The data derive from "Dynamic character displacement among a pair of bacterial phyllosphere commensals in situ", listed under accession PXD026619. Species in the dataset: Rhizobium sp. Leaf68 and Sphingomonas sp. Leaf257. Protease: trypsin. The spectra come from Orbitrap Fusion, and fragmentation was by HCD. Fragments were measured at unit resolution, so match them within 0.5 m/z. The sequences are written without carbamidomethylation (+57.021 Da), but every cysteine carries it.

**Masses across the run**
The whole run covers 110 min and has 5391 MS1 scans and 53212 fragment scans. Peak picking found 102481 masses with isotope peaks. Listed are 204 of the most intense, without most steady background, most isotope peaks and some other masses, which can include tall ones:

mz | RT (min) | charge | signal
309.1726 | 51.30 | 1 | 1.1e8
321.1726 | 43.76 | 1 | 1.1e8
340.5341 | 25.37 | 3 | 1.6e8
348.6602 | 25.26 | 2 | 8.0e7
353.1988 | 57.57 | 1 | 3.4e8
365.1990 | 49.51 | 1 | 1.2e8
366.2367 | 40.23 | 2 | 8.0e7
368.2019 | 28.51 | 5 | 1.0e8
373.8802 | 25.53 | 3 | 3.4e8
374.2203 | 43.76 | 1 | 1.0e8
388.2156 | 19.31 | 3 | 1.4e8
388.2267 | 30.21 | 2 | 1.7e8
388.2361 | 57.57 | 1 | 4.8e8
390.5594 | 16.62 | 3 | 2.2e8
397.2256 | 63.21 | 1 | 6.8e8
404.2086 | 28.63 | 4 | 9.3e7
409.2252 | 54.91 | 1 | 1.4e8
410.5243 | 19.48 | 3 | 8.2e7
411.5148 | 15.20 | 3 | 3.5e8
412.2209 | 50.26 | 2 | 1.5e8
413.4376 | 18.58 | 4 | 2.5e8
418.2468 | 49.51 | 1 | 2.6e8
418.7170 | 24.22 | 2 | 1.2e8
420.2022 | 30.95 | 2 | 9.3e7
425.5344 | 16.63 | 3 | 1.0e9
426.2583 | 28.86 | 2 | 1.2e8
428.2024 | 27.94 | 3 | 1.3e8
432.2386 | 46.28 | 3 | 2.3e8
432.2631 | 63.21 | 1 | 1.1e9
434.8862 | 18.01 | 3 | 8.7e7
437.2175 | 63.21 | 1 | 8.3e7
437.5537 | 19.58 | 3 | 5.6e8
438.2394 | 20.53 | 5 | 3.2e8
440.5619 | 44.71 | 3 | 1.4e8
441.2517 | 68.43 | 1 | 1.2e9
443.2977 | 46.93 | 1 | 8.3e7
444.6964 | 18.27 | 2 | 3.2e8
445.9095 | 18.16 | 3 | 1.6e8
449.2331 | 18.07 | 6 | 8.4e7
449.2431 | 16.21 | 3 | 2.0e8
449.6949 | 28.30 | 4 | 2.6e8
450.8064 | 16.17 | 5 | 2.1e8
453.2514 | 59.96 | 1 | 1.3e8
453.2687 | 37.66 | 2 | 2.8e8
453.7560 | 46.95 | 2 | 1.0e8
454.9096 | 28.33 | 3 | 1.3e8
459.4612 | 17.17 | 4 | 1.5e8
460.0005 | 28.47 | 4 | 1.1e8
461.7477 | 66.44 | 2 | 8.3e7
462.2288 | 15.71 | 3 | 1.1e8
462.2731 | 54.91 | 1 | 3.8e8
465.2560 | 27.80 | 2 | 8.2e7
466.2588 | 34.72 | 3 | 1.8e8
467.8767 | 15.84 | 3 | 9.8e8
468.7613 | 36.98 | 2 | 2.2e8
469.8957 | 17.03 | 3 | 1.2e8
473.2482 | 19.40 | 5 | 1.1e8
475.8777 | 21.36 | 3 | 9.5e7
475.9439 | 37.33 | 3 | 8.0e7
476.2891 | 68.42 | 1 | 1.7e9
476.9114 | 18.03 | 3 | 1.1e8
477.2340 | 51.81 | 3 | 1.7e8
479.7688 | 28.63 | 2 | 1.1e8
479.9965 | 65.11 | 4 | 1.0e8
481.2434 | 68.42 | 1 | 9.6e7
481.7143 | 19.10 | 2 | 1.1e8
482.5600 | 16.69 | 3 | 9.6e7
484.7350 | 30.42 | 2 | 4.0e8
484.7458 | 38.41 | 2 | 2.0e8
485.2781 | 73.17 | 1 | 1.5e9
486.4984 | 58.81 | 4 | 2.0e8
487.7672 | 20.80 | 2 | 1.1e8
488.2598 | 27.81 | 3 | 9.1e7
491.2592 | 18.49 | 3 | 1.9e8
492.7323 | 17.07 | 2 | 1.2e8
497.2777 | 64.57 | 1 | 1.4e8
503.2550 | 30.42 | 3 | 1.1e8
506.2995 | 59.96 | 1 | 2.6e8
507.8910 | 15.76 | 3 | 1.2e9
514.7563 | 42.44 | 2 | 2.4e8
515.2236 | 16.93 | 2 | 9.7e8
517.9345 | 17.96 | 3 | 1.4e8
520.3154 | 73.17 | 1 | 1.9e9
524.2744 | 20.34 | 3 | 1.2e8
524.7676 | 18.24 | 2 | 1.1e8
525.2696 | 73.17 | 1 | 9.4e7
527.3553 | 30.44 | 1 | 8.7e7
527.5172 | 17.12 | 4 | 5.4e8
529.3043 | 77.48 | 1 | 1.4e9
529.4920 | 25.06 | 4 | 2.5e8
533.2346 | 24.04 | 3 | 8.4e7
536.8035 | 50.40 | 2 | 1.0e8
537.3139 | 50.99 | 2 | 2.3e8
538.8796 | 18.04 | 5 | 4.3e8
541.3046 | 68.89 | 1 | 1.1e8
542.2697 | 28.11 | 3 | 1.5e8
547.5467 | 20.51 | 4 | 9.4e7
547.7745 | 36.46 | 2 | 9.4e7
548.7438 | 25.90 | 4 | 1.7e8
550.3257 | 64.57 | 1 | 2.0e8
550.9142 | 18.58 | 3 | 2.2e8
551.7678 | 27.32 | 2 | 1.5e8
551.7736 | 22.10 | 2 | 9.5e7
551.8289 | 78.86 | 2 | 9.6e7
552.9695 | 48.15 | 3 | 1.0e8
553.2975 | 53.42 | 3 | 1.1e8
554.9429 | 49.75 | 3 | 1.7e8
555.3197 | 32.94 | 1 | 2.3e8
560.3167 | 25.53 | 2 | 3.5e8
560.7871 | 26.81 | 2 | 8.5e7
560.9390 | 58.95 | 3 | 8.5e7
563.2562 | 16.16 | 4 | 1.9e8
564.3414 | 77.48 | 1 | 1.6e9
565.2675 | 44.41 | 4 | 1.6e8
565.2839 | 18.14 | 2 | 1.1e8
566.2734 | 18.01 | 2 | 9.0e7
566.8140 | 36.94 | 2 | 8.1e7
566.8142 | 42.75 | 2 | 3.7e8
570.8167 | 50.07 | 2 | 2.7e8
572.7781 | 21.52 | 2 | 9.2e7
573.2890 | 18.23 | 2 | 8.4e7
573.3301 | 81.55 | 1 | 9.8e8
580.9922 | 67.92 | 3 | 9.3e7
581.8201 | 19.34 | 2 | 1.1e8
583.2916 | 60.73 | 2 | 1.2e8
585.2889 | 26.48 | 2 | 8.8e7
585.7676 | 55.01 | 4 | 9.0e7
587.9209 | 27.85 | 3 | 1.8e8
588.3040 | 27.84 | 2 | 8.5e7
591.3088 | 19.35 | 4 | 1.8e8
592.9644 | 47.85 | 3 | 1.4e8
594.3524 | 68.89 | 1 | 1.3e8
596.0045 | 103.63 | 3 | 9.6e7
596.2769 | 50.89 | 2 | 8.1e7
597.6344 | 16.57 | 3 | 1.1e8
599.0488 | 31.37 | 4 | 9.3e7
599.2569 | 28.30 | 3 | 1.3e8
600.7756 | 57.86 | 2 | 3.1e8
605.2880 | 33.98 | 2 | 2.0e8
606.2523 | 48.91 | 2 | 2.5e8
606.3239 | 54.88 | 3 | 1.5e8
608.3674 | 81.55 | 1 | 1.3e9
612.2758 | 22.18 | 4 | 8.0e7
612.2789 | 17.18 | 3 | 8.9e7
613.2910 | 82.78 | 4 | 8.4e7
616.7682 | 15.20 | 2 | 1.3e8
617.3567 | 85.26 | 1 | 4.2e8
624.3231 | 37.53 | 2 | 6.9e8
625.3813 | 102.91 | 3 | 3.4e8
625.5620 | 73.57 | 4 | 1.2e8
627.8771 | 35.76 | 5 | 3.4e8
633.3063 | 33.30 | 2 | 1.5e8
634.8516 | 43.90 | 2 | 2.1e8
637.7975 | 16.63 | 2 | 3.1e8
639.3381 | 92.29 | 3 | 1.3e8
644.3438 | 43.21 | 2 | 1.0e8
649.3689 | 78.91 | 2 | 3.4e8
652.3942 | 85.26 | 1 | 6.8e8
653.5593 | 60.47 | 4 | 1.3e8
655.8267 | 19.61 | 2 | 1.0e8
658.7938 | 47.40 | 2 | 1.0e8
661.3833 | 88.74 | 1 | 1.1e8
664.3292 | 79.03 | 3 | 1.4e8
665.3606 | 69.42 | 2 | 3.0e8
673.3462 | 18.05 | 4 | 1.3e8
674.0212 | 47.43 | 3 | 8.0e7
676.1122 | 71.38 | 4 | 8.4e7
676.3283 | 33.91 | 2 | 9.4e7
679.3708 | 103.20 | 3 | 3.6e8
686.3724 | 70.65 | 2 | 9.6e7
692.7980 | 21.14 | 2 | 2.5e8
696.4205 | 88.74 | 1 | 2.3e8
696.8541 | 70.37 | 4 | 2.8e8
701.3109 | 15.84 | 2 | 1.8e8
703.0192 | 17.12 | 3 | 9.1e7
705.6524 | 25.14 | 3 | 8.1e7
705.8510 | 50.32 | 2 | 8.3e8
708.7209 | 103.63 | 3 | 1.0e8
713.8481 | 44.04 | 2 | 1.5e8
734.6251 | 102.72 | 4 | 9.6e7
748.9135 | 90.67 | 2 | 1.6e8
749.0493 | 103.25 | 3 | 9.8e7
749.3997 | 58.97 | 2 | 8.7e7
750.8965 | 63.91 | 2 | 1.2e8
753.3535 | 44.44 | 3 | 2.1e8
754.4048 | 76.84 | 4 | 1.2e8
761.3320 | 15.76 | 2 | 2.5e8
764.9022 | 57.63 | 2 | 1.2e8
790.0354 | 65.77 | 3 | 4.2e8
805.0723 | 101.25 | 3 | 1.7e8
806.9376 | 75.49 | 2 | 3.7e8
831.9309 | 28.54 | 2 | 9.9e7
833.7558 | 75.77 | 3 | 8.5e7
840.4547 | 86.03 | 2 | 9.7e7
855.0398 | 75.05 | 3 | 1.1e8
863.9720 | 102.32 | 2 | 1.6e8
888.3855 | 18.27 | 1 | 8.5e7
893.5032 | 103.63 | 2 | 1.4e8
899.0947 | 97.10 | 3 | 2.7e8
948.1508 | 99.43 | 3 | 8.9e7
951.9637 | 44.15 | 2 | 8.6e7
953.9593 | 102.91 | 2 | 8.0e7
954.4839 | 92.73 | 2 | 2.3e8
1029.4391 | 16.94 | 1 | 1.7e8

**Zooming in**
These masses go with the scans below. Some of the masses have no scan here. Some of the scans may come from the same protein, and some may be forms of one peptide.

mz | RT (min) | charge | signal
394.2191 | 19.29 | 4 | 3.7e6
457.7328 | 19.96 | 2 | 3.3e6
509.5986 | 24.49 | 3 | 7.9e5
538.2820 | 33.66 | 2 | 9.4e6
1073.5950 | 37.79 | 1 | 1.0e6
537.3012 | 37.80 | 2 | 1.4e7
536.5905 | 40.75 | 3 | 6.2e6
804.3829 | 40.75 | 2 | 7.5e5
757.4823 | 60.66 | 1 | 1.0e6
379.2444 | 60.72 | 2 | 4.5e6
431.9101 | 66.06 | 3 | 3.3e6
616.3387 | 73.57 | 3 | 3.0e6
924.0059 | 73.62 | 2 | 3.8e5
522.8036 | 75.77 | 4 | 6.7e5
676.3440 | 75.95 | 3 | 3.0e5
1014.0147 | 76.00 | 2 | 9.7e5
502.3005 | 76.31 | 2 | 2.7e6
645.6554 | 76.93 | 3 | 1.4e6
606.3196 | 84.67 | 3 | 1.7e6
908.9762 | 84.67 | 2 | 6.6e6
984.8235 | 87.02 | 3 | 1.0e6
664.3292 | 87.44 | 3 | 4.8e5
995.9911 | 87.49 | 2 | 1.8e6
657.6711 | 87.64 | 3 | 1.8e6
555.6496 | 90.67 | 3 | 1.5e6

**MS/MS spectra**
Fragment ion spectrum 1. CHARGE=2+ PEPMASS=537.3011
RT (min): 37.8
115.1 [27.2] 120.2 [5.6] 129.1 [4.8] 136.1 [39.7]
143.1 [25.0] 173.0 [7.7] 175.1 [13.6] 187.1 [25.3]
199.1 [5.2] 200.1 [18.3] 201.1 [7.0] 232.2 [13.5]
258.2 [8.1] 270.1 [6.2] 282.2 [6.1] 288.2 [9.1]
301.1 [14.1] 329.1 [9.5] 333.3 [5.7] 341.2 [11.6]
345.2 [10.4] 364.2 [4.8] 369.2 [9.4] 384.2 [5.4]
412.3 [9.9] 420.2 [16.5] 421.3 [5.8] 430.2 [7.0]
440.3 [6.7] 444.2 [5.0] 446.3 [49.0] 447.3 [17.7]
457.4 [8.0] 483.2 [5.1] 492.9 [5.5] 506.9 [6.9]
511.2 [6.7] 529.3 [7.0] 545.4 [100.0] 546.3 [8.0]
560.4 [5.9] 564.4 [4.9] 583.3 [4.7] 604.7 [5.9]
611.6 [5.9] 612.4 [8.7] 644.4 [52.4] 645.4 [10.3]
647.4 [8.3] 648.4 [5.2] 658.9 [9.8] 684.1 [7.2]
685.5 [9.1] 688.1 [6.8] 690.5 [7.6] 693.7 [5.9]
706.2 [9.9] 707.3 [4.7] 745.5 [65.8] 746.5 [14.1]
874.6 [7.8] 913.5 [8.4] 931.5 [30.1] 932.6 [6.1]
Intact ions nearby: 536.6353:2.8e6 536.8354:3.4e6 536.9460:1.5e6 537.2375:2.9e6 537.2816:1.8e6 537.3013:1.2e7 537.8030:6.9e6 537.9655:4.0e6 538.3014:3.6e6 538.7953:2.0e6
Peaks accounted for:
| m/z | ion |
|---|---|
| 175.1 | y1+ +R |
| 232.2 | y2+ +G |
| 345.2 | y3+ +I |
| 446.3 | y4+ +T |
| 545.4 | y5+ +V |
| 644.4 | y6+ +V |
| 745.5 | y7+ +T |
| 874.6 | y8+ +E |
| 931.5 | y9+ +G |
| 143.1 | b2+ +AA |
| 200.1 | b3+ +G |
| 329.1 | b4+ +E |
| 430.2 | b5+ +T |
| 529.3 | b6+ +V |
| 913.5 | y9-H2O+ |
| 457.4 | y9-H2O++ |
| 412.3 | b5-H2O+ |
| 511.2 | b6-H2O+ |
| 115.1 | a2+ |
| 301.1 | a4+ |
| 447.3 | y4+ isotope |
| 546.3 | y5+ isotope |
| 645.4 | y6+ isotope |
| 746.5 | y7+ isotope |
| 932.6 | y9+ isotope |
Candidate: AAGETVVTIGR
Certainty: confident
Source protein: Phosphoribosylformylglycinamidine cyclo-ligase (purM, A0A7Y7URL1, Sphingomonas sanguinis)

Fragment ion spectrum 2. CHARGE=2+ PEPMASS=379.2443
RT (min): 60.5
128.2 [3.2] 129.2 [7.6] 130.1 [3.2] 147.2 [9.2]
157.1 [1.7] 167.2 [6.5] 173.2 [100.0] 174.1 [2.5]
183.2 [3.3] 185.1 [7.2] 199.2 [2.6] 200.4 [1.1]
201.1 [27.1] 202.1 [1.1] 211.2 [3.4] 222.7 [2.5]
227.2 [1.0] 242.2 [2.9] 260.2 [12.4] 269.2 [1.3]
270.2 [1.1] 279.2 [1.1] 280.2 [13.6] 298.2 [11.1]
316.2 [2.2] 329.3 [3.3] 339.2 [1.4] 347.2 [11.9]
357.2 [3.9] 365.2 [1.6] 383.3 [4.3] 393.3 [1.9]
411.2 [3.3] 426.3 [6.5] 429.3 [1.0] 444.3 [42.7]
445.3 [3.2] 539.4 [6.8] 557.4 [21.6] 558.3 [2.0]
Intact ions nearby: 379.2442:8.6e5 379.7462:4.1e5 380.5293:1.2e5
Peaks accounted for:
| m/z | ion |
|---|---|
| 147.2 | y1+ +K |
| 260.2 | y2+ +I |
| 347.2 | y3+ +S |
| 444.3 | y4+ +P |
| 222.7 | y4++ |
| 557.4 | y5+ +L |
| 201.1 | b2+ +SL |
| 411.2 | b4+ +LP |
| 129.2 | y1-H2O+ |
| 242.2 | y2-H2O+ |
| 329.3 | y3-H2O+ |
| 426.3 | y4-H2O+ |
| 539.4 | y5-H2O+ |
| 183.2 | b2-H2O+ |
| 173.2 | a2+ |
| 383.3 | a4+ |
| 445.3 | y4+ isotope |
| 558.3 | y5+ isotope |
Candidate: SLLPSIK
Certainty: probable
Source protein: Phosphoribosylformylglycinamidine cyclo-ligase (purM, A0A7Y7URL1, Sphingomonas sanguinis)

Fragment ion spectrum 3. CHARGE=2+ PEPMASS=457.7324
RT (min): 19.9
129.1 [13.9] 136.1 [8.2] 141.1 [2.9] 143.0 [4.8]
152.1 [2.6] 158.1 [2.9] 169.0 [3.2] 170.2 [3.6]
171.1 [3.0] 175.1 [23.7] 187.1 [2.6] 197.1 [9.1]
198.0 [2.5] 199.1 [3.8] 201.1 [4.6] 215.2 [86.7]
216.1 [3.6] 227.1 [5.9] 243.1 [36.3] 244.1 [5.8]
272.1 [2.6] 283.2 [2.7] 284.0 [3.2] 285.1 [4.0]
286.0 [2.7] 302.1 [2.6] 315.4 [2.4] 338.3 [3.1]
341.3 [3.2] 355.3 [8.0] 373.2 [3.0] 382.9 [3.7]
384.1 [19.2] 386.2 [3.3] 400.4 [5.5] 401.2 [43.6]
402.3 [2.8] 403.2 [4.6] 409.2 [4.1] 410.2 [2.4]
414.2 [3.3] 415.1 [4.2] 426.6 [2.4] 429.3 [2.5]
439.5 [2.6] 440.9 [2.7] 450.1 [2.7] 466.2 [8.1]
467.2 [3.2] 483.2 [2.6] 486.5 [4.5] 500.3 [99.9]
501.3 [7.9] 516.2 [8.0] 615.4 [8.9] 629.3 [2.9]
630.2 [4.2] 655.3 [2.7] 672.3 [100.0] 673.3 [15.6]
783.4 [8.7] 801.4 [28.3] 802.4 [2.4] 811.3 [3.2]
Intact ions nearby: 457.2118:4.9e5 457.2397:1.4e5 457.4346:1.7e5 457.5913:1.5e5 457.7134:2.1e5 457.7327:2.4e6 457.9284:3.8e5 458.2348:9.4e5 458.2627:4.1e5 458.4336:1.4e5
Peaks accounted for:
| m/z | ion |
|---|---|
| 175.1 | y1+ +R |
| 401.2 | y3+ +PE |
| 500.3 | y4+ +V |
| 615.4 | y5+ +D |
| 672.3 | y6+ +G |
| 801.4 | y7+ +E |
| 243.1 | b2+ +LE |
| 415.1 | b4+ +GD |
| 655.3 | y6-NH3+ |
| 783.4 | y7-H2O+ |
| 215.2 | a2+ |
| 272.1 | a3+ |
| 402.3 | y3+ isotope |
| 501.3 | y4+ isotope |
| 673.3 | y6+ isotope |
| 802.4 | y7+ isotope |
Candidate: LEGDVPER
Certainty: confident
Source protein: Phosphoribosylformylglycinamidine cyclo-ligase (purM, A0A7Y7URL1, Sphingomonas sanguinis)

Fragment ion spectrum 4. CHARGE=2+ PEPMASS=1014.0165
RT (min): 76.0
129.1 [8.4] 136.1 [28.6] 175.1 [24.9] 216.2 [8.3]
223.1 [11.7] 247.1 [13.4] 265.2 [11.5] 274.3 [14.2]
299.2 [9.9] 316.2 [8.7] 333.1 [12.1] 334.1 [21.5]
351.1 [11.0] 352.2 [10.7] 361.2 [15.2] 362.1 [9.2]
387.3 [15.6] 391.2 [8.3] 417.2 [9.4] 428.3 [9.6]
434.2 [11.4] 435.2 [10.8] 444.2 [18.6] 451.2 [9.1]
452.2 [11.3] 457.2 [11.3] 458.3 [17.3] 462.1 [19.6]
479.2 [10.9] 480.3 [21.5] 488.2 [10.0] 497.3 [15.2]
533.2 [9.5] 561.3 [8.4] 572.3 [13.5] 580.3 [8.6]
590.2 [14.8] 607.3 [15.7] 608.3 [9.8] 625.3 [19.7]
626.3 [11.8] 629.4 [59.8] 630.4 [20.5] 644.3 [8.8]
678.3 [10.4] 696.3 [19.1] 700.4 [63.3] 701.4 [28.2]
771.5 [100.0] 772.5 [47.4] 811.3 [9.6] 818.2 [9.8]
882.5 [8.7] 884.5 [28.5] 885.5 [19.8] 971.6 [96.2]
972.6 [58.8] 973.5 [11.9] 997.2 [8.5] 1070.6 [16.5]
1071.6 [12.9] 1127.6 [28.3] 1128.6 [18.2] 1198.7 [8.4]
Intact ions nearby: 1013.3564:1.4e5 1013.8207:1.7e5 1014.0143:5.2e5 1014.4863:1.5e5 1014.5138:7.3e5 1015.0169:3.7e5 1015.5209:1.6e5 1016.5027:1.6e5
Peaks accounted for:
| m/z | ion |
|---|---|
| 175.1 | y1+ +R |
| 274.3 | y2+ +V |
| 387.3 | y3+ +L |
| 458.3 | y4+ +A |
| 572.3 | y5+ +N |
| 629.4 | y6+ +G |
| 700.4 | y7+ +A |
| 771.5 | y8+ +A |
| 884.5 | y9+ +I |
| 971.6 | y10+ +S |
| 1070.6 | y11+ +V |
| 1127.6 | y12+ +G |
| 1198.7 | y13+ +A |
| 129.1 | b2+ +GA |
| 216.2 | b3+ +S |
| 480.3 | b5+ +YT |
| 361.2 | b4-H2O+ |
| 462.1 | b5-H2O+ |
| 625.3 | b6-H2O+ |
| 696.3 | b7-H2O+ |
| 811.3 | b8-H2O+ |
| 351.1 | a4+ |
| 452.2 | a5+ |
| 136.1 | imm. Y |
| 630.4 | y6+ isotope |
| 701.4 | y7+ isotope |
| 772.5 | y8+ isotope |
| 885.5 | y9+ isotope |
| 972.6 | y10+ isotope |
| 1071.6 | y11+ isotope |
| 1128.6 | y12+ isotope |
Candidate: GASYTYADAGVSIAAGNALVR
Certainty: confident
Source protein: Phosphoribosylformylglycinamidine cyclo-ligase (purM, A0A7Y7URL1, Sphingomonas sanguinis)

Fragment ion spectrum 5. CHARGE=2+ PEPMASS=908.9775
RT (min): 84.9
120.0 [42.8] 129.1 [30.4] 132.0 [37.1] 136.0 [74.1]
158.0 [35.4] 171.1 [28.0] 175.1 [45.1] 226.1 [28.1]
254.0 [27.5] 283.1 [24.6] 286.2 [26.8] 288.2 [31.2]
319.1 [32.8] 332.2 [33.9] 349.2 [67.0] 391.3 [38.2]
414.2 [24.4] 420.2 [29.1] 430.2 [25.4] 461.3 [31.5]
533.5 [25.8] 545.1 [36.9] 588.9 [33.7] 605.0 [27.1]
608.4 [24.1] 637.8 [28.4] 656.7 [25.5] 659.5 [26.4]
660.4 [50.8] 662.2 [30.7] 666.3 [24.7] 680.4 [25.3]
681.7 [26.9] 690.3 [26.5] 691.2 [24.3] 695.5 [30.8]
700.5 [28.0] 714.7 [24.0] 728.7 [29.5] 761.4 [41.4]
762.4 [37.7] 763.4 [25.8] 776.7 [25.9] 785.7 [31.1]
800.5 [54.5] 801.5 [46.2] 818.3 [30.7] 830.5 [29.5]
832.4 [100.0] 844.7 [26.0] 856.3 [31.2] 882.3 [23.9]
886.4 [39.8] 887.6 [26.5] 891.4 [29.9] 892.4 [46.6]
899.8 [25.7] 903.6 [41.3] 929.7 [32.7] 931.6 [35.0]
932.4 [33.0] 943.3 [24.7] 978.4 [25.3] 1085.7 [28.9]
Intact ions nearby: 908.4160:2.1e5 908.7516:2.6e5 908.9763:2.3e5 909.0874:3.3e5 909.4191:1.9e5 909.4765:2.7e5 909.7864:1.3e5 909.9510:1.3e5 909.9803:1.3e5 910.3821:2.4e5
Peaks accounted for:
| m/z | ion |
|---|---|
| 461.3 | y5+ |
| 690.3 | y7+ +ND |
| 761.4 | y8+ +A |
| 832.4 | y9+ +A |
| 931.6 | y10+ +V |
| 660.4 | b7+ |
| 886.4 | b9+ +LL |
| 129.1 | y1-H2O+ |
| 430.2 | b5-H2O+ |
| 420.2 | a5+ |
| 899.8 | precursor-H2O++ |
| 120.0 | imm. F |
| 887.6 | b9+ isotope |
Candidate: AAGFTDPLLVAANDGVGTK
Certainty: probable
Source protein: Phosphoribosylformylglycinamidine cyclo-ligase (purM, A0A7Y7URL1, Sphingomonas sanguinis)

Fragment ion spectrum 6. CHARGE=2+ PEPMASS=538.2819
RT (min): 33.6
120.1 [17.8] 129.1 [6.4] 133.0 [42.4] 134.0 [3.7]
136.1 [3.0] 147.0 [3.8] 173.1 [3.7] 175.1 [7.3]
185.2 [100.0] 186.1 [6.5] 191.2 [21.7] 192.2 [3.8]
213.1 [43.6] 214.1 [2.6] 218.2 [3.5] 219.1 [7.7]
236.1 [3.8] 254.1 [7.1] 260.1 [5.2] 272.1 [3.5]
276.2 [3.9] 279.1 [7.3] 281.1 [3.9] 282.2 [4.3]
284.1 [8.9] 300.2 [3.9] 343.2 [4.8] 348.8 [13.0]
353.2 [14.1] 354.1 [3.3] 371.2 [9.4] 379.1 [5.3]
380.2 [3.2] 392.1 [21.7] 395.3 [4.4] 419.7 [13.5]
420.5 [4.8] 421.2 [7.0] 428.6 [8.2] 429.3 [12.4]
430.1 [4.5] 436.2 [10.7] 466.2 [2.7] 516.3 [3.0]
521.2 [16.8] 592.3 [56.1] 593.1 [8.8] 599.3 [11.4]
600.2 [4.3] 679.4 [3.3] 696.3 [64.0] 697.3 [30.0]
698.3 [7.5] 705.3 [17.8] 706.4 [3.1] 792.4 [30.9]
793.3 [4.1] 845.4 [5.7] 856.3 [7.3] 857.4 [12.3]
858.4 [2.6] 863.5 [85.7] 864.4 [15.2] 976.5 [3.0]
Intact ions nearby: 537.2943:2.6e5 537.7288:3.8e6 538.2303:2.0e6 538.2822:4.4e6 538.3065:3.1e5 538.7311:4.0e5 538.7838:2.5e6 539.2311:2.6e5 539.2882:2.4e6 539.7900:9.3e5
Peaks accounted for:
| m/z | ion |
|---|---|
| 175.1 | y1+ +R |
| 392.1 | y3+ +GC |
| 521.2 | y4+ +E |
| 592.3 | y5+ +A |
| 705.3 | y6+ +I |
| 792.4 | y7+ +S |
| 863.5 | y8+ +A |
| 976.5 | y9+ +I |
| 213.1 | b2+ +VI |
| 284.1 | b3+ +A |
| 371.2 | b4+ +S |
| 845.4 | y8-H2O+ |
| 353.2 | b4-H2O+ |
| 185.2 | a2+ |
| 343.2 | a4+ |
| 354.1 | b4-H2O+ isotope |
| 593.1 | y5+ isotope |
| 706.4 | y6+ isotope |
| 793.3 | y7+ isotope |
| 864.4 | y8+ isotope |
Candidate: VIASIAEGCR
Certainty: confident
Source protein: Phosphoribosylformylglycinamidine cyclo-ligase (purM, A0A7Y7URL1, Sphingomonas sanguinis)

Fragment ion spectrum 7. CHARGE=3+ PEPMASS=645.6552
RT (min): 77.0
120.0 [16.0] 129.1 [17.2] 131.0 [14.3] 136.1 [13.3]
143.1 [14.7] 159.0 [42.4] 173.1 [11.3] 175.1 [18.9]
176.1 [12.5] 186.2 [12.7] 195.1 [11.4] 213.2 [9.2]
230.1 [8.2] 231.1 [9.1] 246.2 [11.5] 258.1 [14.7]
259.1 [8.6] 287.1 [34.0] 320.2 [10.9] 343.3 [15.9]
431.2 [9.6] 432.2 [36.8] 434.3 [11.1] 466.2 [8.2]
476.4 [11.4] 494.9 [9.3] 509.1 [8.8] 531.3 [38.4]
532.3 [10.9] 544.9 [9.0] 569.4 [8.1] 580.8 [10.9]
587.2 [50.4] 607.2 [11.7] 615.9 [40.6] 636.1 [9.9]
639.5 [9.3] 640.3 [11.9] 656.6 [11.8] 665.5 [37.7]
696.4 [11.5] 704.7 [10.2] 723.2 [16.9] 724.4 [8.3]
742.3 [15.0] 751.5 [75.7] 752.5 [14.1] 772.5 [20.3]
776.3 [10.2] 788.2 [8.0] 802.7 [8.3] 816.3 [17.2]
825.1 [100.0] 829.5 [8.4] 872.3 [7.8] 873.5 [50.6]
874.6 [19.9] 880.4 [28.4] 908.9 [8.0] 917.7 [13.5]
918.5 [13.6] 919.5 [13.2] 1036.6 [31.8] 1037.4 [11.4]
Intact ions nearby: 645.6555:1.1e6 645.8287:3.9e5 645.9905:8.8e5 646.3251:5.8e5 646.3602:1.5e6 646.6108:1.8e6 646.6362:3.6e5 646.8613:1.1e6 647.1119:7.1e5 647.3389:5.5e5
Peaks accounted for:
| m/z | ion |
|---|---|
| 175.1 | y1+ +R |
| 246.2 | y2+ +A |
| 432.2 | y3+ +W |
| 531.3 | y4+ +V |
| 772.5 | y6+ +QI |
| 873.5 | y7+ +T |
| 1036.6 | y8+ +Y |
| 587.2 | y9++ +H |
| 615.9 | y10++ +G |
| 665.5 | y11++ +V |
| 751.5 | y13++ +GD |
| 825.1 | y14++ +F |
| 917.7 | y16++ +GQ |
| 287.1 | b3+ +TGQ |
| 434.3 | b4+ +F |
| 131.0 | a2+ |
| 120.0 | imm. F |
| 136.1 | imm. Y |
| 532.3 | y4+ isotope |
| 874.6 | y7+ isotope |
| 1037.4 | y8+ isotope |
Candidate: TGQFGDVGHYTQIVWAR
Certainty: confident
Source protein: Serine protease (HKX05_08420, A0A7Y7UQP7, Sphingomonas sanguinis)

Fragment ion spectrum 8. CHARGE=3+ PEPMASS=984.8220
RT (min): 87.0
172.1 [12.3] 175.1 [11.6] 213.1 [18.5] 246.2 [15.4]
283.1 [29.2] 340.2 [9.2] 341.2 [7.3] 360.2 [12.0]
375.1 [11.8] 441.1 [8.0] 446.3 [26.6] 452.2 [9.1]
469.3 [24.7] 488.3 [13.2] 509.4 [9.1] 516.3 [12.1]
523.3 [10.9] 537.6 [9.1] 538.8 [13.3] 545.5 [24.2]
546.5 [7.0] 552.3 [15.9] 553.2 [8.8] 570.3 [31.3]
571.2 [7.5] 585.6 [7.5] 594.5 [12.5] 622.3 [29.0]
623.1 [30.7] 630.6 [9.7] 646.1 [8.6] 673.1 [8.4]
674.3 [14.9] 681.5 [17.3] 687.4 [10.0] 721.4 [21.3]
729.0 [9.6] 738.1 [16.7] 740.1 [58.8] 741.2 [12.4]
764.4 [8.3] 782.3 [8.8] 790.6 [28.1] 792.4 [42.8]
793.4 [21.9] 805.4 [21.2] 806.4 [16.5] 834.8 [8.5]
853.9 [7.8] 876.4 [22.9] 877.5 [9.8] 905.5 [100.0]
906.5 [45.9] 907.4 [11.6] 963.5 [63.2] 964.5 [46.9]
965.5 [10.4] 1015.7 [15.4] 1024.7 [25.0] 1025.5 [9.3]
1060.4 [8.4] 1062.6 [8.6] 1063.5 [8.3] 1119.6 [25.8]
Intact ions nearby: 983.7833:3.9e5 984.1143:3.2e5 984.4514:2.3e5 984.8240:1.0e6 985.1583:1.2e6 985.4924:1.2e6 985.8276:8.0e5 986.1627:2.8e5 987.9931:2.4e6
Peaks accounted for:
| m/z | ion |
|---|---|
| 175.1 | y1+ +R |
| 246.2 | y2+ +A |
| 375.1 | y3+ +E |
| 446.3 | y4+ +A |
| 674.3 | y6+ +EV |
| 805.4 | y7+ +M |
| 876.4 | y8+ +A |
| 963.5 | y9+ +S |
| 1062.6 | y10+ +V |
| 1119.6 | y11+ +G |
| 740.1 | y14++ +PDF |
| 790.6 | y15++ +T |
| 1024.7 | y20++ |
| 523.3 | b6+ |
| 622.3 | b7+ +V |
| 721.4 | b8+ +V |
| 792.4 | b9+ +A |
| 905.5 | b10+ +L |
| 594.5 | b13++ +PGQ |
| 623.1 | b14++ +G |
| 687.4 | b15++ +E |
| 738.1 | b16++ +T |
| 585.6 | b13-H2O++ |
| 729.0 | b16-H2O++ |
| 793.4 | b9+ isotope |
| 877.5 | y8+ isotope |
| 906.5 | b10+ isotope |
| 964.5 | y9+ isotope |
Candidate: IGSGAHVVALPGQGETPDFGVSAMEVAEAR
Certainty: confident
Source protein: FadR family transcriptional regulator (N4G62_18335, A0ABU5LW69, Sphingomonas sanguinis)

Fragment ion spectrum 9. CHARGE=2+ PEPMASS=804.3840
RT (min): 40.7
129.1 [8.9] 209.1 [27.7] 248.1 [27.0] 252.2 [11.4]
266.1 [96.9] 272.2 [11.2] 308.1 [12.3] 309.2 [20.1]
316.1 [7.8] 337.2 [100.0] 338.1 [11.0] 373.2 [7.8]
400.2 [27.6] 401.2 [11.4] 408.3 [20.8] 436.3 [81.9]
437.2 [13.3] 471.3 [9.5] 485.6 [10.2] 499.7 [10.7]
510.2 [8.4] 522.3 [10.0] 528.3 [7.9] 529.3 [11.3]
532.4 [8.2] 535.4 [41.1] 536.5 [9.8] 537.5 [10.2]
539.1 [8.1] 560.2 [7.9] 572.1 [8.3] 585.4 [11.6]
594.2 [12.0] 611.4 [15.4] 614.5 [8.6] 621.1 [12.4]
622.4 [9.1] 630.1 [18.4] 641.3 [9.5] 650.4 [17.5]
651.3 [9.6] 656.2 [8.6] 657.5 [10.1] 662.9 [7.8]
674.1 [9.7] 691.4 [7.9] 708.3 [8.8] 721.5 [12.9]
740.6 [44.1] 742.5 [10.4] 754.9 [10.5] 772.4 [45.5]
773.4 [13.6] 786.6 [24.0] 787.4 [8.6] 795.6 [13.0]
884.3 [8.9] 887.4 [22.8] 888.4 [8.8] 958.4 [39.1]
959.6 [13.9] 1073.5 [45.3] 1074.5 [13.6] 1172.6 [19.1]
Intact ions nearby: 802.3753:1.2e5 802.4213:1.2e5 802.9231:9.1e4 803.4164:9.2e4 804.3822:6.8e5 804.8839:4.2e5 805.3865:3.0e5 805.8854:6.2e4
Peaks accounted for:
| m/z | ion |
|---|---|
| 272.2 | y2+ +PR |
| 400.2 | y3+ +Q |
| 529.3 | y4+ +E |
| 772.4 | y6+ +GW |
| 887.4 | y7+ +D |
| 958.4 | y8+ +A |
| 1073.5 | y9+ +D |
| 537.5 | y9++ |
| 1172.6 | y10+ +V |
| 740.6 | y13++ +HAV |
| 129.1 | b2+ +GA |
| 266.1 | b3+ +H |
| 337.2 | b4+ +A |
| 436.3 | b5+ +V |
| 535.4 | b6+ +V |
| 650.4 | b7+ +D |
| 721.5 | b8+ +A |
| 528.3 | y9-H2O++ |
| 662.9 | y12-H2O++ |
| 248.1 | b3-H2O+ |
| 309.2 | a4+ |
| 408.3 | a5+ |
| 795.6 | precursor-H2O++ |
| 437.2 | b5+ isotope |
| 536.5 | b6+ isotope |
| 651.3 | b7+ isotope |
| 773.4 | y6+ isotope |
| 888.4 | y7+ isotope |
| 959.6 | y8+ isotope |
| 1074.5 | y9+ isotope |
Candidate: GAHAVVDADGWEQPR
Certainty: confident
Source protein: Phosphoribosylformylglycinamidine cyclo-ligase (purM, A0A7Y7URL1, Sphingomonas sanguinis)

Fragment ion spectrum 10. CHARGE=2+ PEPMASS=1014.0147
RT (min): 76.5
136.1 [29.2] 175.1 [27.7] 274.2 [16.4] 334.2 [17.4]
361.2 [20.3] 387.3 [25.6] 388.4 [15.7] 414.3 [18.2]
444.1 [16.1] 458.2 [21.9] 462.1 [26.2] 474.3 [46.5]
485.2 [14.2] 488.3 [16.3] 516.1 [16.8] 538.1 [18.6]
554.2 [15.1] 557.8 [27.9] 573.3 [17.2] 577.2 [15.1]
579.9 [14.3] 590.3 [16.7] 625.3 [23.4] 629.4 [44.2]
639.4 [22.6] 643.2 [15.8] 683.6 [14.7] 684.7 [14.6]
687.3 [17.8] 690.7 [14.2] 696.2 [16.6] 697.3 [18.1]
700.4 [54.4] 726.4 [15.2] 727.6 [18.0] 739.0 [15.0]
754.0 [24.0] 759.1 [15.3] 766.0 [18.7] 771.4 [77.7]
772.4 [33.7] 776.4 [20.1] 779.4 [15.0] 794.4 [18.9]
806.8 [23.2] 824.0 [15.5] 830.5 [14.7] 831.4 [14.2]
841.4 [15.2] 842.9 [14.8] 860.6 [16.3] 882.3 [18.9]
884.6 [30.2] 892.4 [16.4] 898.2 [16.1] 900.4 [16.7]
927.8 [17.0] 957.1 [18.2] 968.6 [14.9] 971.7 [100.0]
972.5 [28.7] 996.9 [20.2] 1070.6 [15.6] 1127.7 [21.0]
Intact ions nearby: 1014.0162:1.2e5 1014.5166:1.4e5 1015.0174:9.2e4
Same precursor as scan 4. Shared peaks include that scan's y4+, y6+, y7+, y8+, y9+, y10+, y11+ and y12+.
Peaks accounted for:
| m/z | ion |
|---|---|
| 175.1 | y1+ +R |
| 274.2 | y2+ +V |
| 387.3 | y3+ +L |
| 458.2 | y4+ +A |
| 629.4 | y6+ +GN |
| 700.4 | y7+ +A |
| 771.4 | y8+ +A |
| 884.6 | y9+ +I |
| 971.7 | y10+ +S |
| 1070.6 | y11+ +V |
| 1127.7 | y12+ +G |
| 643.2 | b6+ |
| 900.4 | b9+ +ADA |
| 361.2 | b4-H2O+ |
| 462.1 | b5-H2O+ |
| 625.3 | b6-H2O+ |
| 696.2 | b7-H2O+ |
| 882.3 | b9-H2O+ |
| 136.1 | imm. Y |
| 772.4 | y8+ isotope |
| 972.5 | y10+ isotope |
Candidate: GASYTYADAGVSIAAGNALVR
Certainty: confident
Source protein: Phosphoribosylformylglycinamidine cyclo-ligase (purM, A0A7Y7URL1, Sphingomonas sanguinis)

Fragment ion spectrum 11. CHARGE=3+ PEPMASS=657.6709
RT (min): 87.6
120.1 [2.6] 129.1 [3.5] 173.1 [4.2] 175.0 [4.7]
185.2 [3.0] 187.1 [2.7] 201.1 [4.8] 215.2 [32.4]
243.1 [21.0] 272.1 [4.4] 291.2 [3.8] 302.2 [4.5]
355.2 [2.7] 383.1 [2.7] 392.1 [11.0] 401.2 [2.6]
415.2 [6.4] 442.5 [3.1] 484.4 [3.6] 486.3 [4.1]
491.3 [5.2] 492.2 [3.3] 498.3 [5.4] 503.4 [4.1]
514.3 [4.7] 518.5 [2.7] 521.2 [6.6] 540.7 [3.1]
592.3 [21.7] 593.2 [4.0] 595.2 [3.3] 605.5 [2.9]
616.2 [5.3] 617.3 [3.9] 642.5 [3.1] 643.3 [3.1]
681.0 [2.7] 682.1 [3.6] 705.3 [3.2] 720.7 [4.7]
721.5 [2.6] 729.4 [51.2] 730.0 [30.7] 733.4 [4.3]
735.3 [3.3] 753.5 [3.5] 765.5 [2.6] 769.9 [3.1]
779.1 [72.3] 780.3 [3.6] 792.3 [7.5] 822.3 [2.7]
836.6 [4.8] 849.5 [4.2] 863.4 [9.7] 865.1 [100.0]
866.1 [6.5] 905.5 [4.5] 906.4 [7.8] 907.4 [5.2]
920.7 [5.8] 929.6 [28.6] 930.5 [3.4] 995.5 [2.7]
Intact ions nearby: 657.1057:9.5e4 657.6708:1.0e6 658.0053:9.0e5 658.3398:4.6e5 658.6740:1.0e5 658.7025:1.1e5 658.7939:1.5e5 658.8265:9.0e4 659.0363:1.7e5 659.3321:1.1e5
Relative to scan 6, this peptide measures about 895.44 Da heavier. Shared peaks include scan 6's y1+, y3+, y4+, y5+, y6+, y7+ and y8+.
Peaks accounted for:
| m/z | ion |
|---|---|
| 175.0 | y1+ +R |
| 392.1 | y3+ +GC |
| 521.2 | y4+ +E |
| 592.3 | y5+ +A |
| 705.3 | y6+ +I |
| 792.3 | y7+ +S |
| 863.4 | y8+ +A |
| 681.0 | y12++ |
| 729.4 | y13++ +P |
| 779.1 | y14++ +V |
| 836.6 | y15++ +D |
| 865.1 | y16++ +G |
| 929.6 | y17++ +E |
| 243.1 | b2+ +LE |
| 415.2 | b4+ +GD |
| 514.3 | b5+ +V |
| 995.5 | b9+ |
| 498.3 | b9++ |
| 215.2 | a2+ |
| 272.1 | a3+ |
Candidate: LEGDVPERVIASIAEGCR
Certainty: confident
Source protein: Phosphoribosylformylglycinamidine cyclo-ligase (purM, A0A7Y7URL1, Sphingomonas sanguinis)

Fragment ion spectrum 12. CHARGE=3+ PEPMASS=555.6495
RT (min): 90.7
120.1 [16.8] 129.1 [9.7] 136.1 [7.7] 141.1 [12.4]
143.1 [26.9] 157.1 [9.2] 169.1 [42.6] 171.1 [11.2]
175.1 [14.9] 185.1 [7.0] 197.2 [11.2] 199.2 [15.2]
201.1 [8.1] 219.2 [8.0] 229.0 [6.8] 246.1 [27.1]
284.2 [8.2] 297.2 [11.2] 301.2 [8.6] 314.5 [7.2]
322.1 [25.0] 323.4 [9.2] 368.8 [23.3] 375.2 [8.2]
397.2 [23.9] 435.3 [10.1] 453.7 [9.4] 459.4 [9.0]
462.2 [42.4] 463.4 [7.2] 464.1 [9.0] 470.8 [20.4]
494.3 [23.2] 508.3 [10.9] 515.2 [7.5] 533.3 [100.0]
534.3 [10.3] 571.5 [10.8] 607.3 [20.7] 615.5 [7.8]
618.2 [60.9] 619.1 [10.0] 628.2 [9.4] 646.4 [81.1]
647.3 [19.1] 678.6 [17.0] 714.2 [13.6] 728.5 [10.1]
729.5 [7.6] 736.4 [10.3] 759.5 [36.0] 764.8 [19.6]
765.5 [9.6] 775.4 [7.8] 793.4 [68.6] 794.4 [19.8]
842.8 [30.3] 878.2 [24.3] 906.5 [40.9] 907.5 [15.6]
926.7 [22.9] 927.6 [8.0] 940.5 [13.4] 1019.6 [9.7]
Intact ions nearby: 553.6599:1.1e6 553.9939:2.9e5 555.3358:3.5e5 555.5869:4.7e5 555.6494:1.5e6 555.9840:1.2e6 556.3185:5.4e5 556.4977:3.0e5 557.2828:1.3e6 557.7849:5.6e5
Peaks accounted for:
| m/z | ion |
|---|---|
| 175.1 | y1+ +R |
| 246.1 | y2+ +A |
| 375.2 | y3+ +E |
| 462.2 | y4+ +S |
| 533.3 | y5+ +A |
| 646.4 | y6+ +I |
| 759.5 | y7+ +L |
| 764.8 | y15++ |
| 494.3 | b5+ |
| 607.3 | b6+ +L |
| 736.4 | b7+ +E |
| 368.8 | b7++ |
| 793.4 | b8+ +G |
| 397.2 | b8++ |
| 906.5 | b9+ +L |
| 453.7 | b9++ |
| 1019.6 | b10+ +L |
| 515.2 | y5-H2O+ |
| 775.4 | b8-H2O+ |
| 463.4 | y4+ isotope |
| 534.3 | y5+ isotope |
| 647.3 | y6+ isotope |
| 794.4 | b8+ isotope |
| 907.5 | b9+ isotope |
Candidate: HLTAALEGLLIASEAR
Certainty: confident
Source protein: FadR family transcriptional regulator (N4G62_18335, A0ABU5LW69, Sphingomonas sanguinis)

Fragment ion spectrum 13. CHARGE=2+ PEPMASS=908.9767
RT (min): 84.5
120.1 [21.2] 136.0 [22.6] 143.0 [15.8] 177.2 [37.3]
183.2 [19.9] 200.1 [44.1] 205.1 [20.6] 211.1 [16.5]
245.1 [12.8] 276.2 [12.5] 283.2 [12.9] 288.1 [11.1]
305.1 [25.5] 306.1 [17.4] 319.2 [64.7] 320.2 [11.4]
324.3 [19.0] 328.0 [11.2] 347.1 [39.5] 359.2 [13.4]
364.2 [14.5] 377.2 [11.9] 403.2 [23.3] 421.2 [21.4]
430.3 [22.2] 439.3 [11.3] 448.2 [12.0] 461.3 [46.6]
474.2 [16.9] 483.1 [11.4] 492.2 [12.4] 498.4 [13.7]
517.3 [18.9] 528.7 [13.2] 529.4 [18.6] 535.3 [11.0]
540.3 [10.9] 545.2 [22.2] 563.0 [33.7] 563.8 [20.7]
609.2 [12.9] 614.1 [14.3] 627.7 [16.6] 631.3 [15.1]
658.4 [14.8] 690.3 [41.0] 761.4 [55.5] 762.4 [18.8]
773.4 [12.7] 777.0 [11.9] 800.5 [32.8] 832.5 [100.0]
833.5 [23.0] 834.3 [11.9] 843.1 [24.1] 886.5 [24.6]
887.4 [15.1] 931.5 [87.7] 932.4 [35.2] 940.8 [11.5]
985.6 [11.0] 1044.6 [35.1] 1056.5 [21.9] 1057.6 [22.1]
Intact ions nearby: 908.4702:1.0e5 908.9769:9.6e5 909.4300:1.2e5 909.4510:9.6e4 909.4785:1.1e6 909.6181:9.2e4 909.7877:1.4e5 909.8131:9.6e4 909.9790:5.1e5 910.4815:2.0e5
The same precursor as scan 5 and at about the same time. Shared peaks include scan 5's b9+, y5+, y7+, y8+, y9+ and y10+.
Peaks accounted for:
| m/z | ion |
|---|---|
| 305.1 | y3+ +GTK |
| 461.3 | y5+ +GV |
| 690.3 | y7+ +ND |
| 761.4 | y8+ +A |
| 832.5 | y9+ +A |
| 931.5 | y10+ +V |
| 1044.6 | y11+ +L |
| 143.0 | b2+ +AA |
| 200.1 | b3+ +G |
| 347.1 | b4+ +F |
| 448.2 | b5+ +T |
| 773.4 | b8+ +DPL |
| 886.5 | b9+ +L |
| 985.6 | b10+ +V |
| 1056.5 | b11+ +A |
| 430.3 | b5-H2O+ |
| 545.2 | b6-H2O+ |
| 319.2 | a4+ |
| 535.3 | a6+ |
| 120.1 | imm. F |
| 762.4 | y8+ isotope |
| 833.5 | y9+ isotope |
| 887.4 | b9+ isotope |
| 932.4 | y10+ isotope |
Candidate: AAGFTDPLLVAANDGVGTK
Certainty: confident
Source protein: Phosphoribosylformylglycinamidine cyclo-ligase (purM, A0A7Y7URL1, Sphingomonas sanguinis)

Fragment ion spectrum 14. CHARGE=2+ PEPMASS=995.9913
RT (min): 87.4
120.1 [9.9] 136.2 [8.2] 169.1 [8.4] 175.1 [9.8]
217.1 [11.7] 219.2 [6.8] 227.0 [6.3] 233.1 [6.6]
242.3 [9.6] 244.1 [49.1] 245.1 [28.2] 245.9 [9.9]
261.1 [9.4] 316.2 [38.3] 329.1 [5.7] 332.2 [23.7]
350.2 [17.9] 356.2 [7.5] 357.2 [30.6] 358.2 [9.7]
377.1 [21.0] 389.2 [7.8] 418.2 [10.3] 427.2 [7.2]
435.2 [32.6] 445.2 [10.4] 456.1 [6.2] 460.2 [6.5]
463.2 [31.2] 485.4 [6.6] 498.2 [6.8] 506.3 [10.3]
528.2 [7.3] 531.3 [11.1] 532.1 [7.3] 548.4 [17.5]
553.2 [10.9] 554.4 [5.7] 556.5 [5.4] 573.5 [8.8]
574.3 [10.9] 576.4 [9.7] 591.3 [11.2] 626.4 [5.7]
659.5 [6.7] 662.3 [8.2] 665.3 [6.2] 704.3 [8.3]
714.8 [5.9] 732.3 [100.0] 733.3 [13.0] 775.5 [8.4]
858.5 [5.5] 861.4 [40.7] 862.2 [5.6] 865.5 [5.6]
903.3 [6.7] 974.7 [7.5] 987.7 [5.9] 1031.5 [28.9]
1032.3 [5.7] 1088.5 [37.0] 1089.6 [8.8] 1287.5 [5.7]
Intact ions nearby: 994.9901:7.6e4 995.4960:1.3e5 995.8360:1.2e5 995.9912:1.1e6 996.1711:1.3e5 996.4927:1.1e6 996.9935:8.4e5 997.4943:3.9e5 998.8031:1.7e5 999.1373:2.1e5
Peaks accounted for:
| m/z | ion |
|---|---|
| 175.1 | y1+ +R |
| 377.1 | y3+ +MA |
| 506.3 | y4+ +E |
| 732.3 | y6+ +PE |
| 861.4 | y7+ +E |
| 1031.5 | y9+ +GI |
| 1088.5 | y10+ +G |
| 1287.5 | y12+ +AQ |
| 245.1 | b2+ +LM |
| 316.2 | b3+ +A |
| 463.2 | b4+ +F |
| 576.4 | b5+ +L |
| 704.3 | b6+ +Q |
| 775.5 | b7+ +A |
| 227.0 | b2-H2O+ |
| 445.2 | b4-H2O+ |
| 217.1 | a2+ |
| 435.2 | a4+ |
| 548.4 | a5+ |
| 120.1 | imm. F |
| 733.3 | y6+ isotope |
| 1089.6 | y10+ isotope |
Candidate: LMAFLQAQGGIEPEEMAR
Certainty: confident
Source protein: Phosphoribosylformylglycinamidine cyclo-ligase (purM, A0A7Y7URL1, Sphingomonas sanguinis)

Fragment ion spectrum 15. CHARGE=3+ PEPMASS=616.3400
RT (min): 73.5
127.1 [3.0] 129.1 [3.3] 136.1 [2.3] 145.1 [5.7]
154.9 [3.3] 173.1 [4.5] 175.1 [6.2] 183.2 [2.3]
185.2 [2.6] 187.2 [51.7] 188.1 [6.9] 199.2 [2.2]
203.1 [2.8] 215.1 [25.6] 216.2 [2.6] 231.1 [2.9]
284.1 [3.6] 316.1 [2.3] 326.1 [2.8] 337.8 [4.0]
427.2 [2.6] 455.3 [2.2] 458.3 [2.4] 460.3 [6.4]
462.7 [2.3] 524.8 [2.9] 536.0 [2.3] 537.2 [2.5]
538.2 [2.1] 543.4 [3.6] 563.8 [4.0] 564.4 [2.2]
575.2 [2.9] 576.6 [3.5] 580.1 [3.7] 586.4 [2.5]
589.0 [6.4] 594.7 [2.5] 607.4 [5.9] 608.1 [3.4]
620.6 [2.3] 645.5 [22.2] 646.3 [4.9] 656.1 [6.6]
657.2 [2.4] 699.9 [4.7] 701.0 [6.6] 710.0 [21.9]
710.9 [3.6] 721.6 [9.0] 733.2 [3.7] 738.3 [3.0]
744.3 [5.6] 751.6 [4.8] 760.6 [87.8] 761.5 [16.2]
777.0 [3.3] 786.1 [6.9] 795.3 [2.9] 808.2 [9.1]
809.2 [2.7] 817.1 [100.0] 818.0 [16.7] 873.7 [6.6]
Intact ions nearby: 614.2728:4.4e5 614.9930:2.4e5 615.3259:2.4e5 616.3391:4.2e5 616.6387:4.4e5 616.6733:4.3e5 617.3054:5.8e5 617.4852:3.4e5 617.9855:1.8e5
Peaks accounted for:
| m/z | ion |
|---|---|
| 175.1 | y1+ +R |
| 543.4 | y5+ |
| 460.3 | y8++ +GRY |
| 645.5 | y11++ +LQE |
| 710.0 | y12++ +E |
| 760.6 | y13++ +T |
| 817.1 | y14++ +I |
| 215.1 | b2+ +TL |
| 808.2 | y14-H2O++ |
| 187.2 | a2+ |
| 136.1 | imm. Y |
Candidate: TLITELQEGRYPIGTR
Certainty: confident
Source protein: FadR family transcriptional regulator (N4G62_18335, A0ABU5LW69, Sphingomonas sanguinis)

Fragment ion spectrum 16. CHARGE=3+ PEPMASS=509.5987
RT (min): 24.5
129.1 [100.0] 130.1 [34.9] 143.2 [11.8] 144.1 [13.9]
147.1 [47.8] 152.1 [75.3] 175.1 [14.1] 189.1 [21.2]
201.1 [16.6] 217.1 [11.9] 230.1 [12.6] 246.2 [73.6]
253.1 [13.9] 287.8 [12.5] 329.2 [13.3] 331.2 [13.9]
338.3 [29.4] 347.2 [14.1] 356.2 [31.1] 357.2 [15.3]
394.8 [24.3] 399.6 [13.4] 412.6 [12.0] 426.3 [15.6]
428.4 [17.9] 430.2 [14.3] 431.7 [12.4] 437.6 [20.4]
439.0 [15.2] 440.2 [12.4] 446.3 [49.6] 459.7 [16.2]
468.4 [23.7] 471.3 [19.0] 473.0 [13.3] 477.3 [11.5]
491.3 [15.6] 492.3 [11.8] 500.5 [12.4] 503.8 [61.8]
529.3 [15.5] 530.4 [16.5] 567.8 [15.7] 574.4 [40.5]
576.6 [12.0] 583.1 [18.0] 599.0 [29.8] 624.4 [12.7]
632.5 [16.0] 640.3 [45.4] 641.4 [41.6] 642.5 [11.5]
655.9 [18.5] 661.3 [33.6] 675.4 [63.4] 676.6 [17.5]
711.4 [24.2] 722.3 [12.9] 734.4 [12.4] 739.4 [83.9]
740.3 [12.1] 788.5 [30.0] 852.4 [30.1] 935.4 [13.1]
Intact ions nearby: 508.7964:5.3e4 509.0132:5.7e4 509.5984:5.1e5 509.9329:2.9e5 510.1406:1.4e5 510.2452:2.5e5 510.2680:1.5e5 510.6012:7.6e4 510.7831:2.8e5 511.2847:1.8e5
Peaks accounted for:
| m/z | ion |
|---|---|
| 147.1 | y1+ +K |
| 246.2 | y2+ +V |
| 446.3 | y4+ +AE |
| 574.4 | y5+ +K |
| 287.8 | y5++ |
| 675.4 | y6+ +T |
| 338.3 | y6++ |
| 788.5 | y7+ +L |
| 394.8 | y7++ |
| 473.0 | y9++ +GV |
| 530.4 | y10++ +D |
| 599.0 | y11++ +H |
| 655.9 | y12++ +N |
| 217.1 | b2+ +DT |
| 331.2 | b3+ +N |
| 640.3 | b6+ +HDG |
| 739.4 | b7+ +V |
| 852.4 | b8+ +L |
| 477.3 | b9++ +T |
| 129.1 | y1-H2O+ |
| 935.4 | b9-H2O+ |
| 567.8 | b11-H2O++ |
| 632.5 | b12-H2O++ |
| 189.1 | a2+ |
| 468.4 | b9-H2O++ or b4+ |
| 503.8 | precursor-H2O+++ |
| 676.6 | y6+ isotope |
| 740.3 | b7+ isotope |
Candidate: DTNHDGVLTKAEVK
Certainty: confident
Source protein: EF-hand domain-containing protein (HKX05_11940, A0A7Y7URR4, Sphingomonas sanguinis)

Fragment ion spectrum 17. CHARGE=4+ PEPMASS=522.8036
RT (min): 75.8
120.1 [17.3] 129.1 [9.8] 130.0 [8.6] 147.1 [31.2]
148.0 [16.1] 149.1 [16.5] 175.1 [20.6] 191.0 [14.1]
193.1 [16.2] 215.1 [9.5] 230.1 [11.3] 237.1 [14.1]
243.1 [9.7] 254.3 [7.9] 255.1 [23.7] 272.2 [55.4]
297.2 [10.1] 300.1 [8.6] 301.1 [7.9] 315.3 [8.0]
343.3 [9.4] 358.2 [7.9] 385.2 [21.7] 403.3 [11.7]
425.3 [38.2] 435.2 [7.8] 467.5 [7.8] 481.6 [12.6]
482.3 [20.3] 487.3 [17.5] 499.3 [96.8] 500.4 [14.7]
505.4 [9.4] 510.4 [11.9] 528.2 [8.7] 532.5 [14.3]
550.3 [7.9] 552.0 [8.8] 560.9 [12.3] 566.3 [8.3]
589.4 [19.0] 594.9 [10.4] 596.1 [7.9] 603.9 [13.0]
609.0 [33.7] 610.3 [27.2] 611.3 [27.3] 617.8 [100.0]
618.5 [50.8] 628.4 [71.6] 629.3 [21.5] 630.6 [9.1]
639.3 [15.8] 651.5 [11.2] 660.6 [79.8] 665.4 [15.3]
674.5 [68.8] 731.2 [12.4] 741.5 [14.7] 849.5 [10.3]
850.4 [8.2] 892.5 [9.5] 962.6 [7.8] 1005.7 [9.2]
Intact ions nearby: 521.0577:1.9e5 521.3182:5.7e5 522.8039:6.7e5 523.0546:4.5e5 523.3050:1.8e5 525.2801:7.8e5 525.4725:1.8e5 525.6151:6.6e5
Peaks accounted for: no ion series assigned
Candidate: no reliable match

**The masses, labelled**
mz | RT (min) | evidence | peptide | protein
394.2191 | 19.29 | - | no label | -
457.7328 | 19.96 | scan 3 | LEGDVPER | purM
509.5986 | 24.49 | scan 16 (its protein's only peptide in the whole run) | DTNHDGVLTKAEVK | EF-hand domain-containing protein (A0A7Y7URR4) (rests on one peptide)
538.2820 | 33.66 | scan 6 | VIASIAEGCR | purM
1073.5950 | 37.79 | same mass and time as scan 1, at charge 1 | AAGETVVTIGR | purM
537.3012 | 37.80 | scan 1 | AAGETVVTIGR | purM
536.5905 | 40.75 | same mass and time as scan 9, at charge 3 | GAHAVVDADGWEQPR | purM
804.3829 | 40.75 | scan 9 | GAHAVVDADGWEQPR | purM
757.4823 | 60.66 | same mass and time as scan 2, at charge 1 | SLLPSIK | purM
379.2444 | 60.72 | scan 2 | SLLPSIK | purM
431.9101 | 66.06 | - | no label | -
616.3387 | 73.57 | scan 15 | TLITELQEGRYPIGTR | FadR family transcriptional regulator (A0ABU5LW69)
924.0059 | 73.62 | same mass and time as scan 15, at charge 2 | TLITELQEGRYPIGTR | FadR family transcriptional regulator (A0ABU5LW69)
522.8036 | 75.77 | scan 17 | no label | -
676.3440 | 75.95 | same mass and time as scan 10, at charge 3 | GASYTYADAGVSIAAGNALVR | purM
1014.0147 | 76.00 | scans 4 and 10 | GASYTYADAGVSIAAGNALVR | purM
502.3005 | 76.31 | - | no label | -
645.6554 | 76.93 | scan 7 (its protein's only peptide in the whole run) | TGQFGDVGHYTQIVWAR | Serine protease (A0A7Y7UQP7) (rests on one peptide)
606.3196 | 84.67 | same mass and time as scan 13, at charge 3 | AAGFTDPLLVAANDGVGTK | purM
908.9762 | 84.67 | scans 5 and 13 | AAGFTDPLLVAANDGVGTK | purM
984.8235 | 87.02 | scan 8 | IGSGAHVVALPGQGETPDFGVSAMEVAEAR | FadR family transcriptional regulator (A0ABU5LW69)
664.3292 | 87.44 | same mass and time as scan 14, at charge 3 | LMAFLQAQGGIEPEEMAR | purM
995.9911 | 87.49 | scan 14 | LMAFLQAQGGIEPEEMAR | purM
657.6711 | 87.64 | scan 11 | LEGDVPERVIASIAEGCR | purM
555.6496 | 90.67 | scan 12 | HLTAALEGLLIASEAR | FadR family transcriptional regulator (A0ABU5LW69)

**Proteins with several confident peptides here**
- Scans 1, 2, 3, 4, 5, 6, 9, 10, 11, 13 and 14: 9 peptides of Phosphoribosylformylglycinamidine cyclo-ligase (purM, A0A7Y7URL1, Sphingomonas sanguinis). These scans cover residues 17-37, 66-84, 128-145, 248-254, 280-312 and 338-348 of its 377 residues.
- Scans 8, 12 and 15: 3 peptides of FadR family transcriptional regulator (N4G62_18335, A0ABU5LW69, Sphingomonas sanguinis). These scans cover residues 17-32, 67-96 and 214-229 of its 250 residues.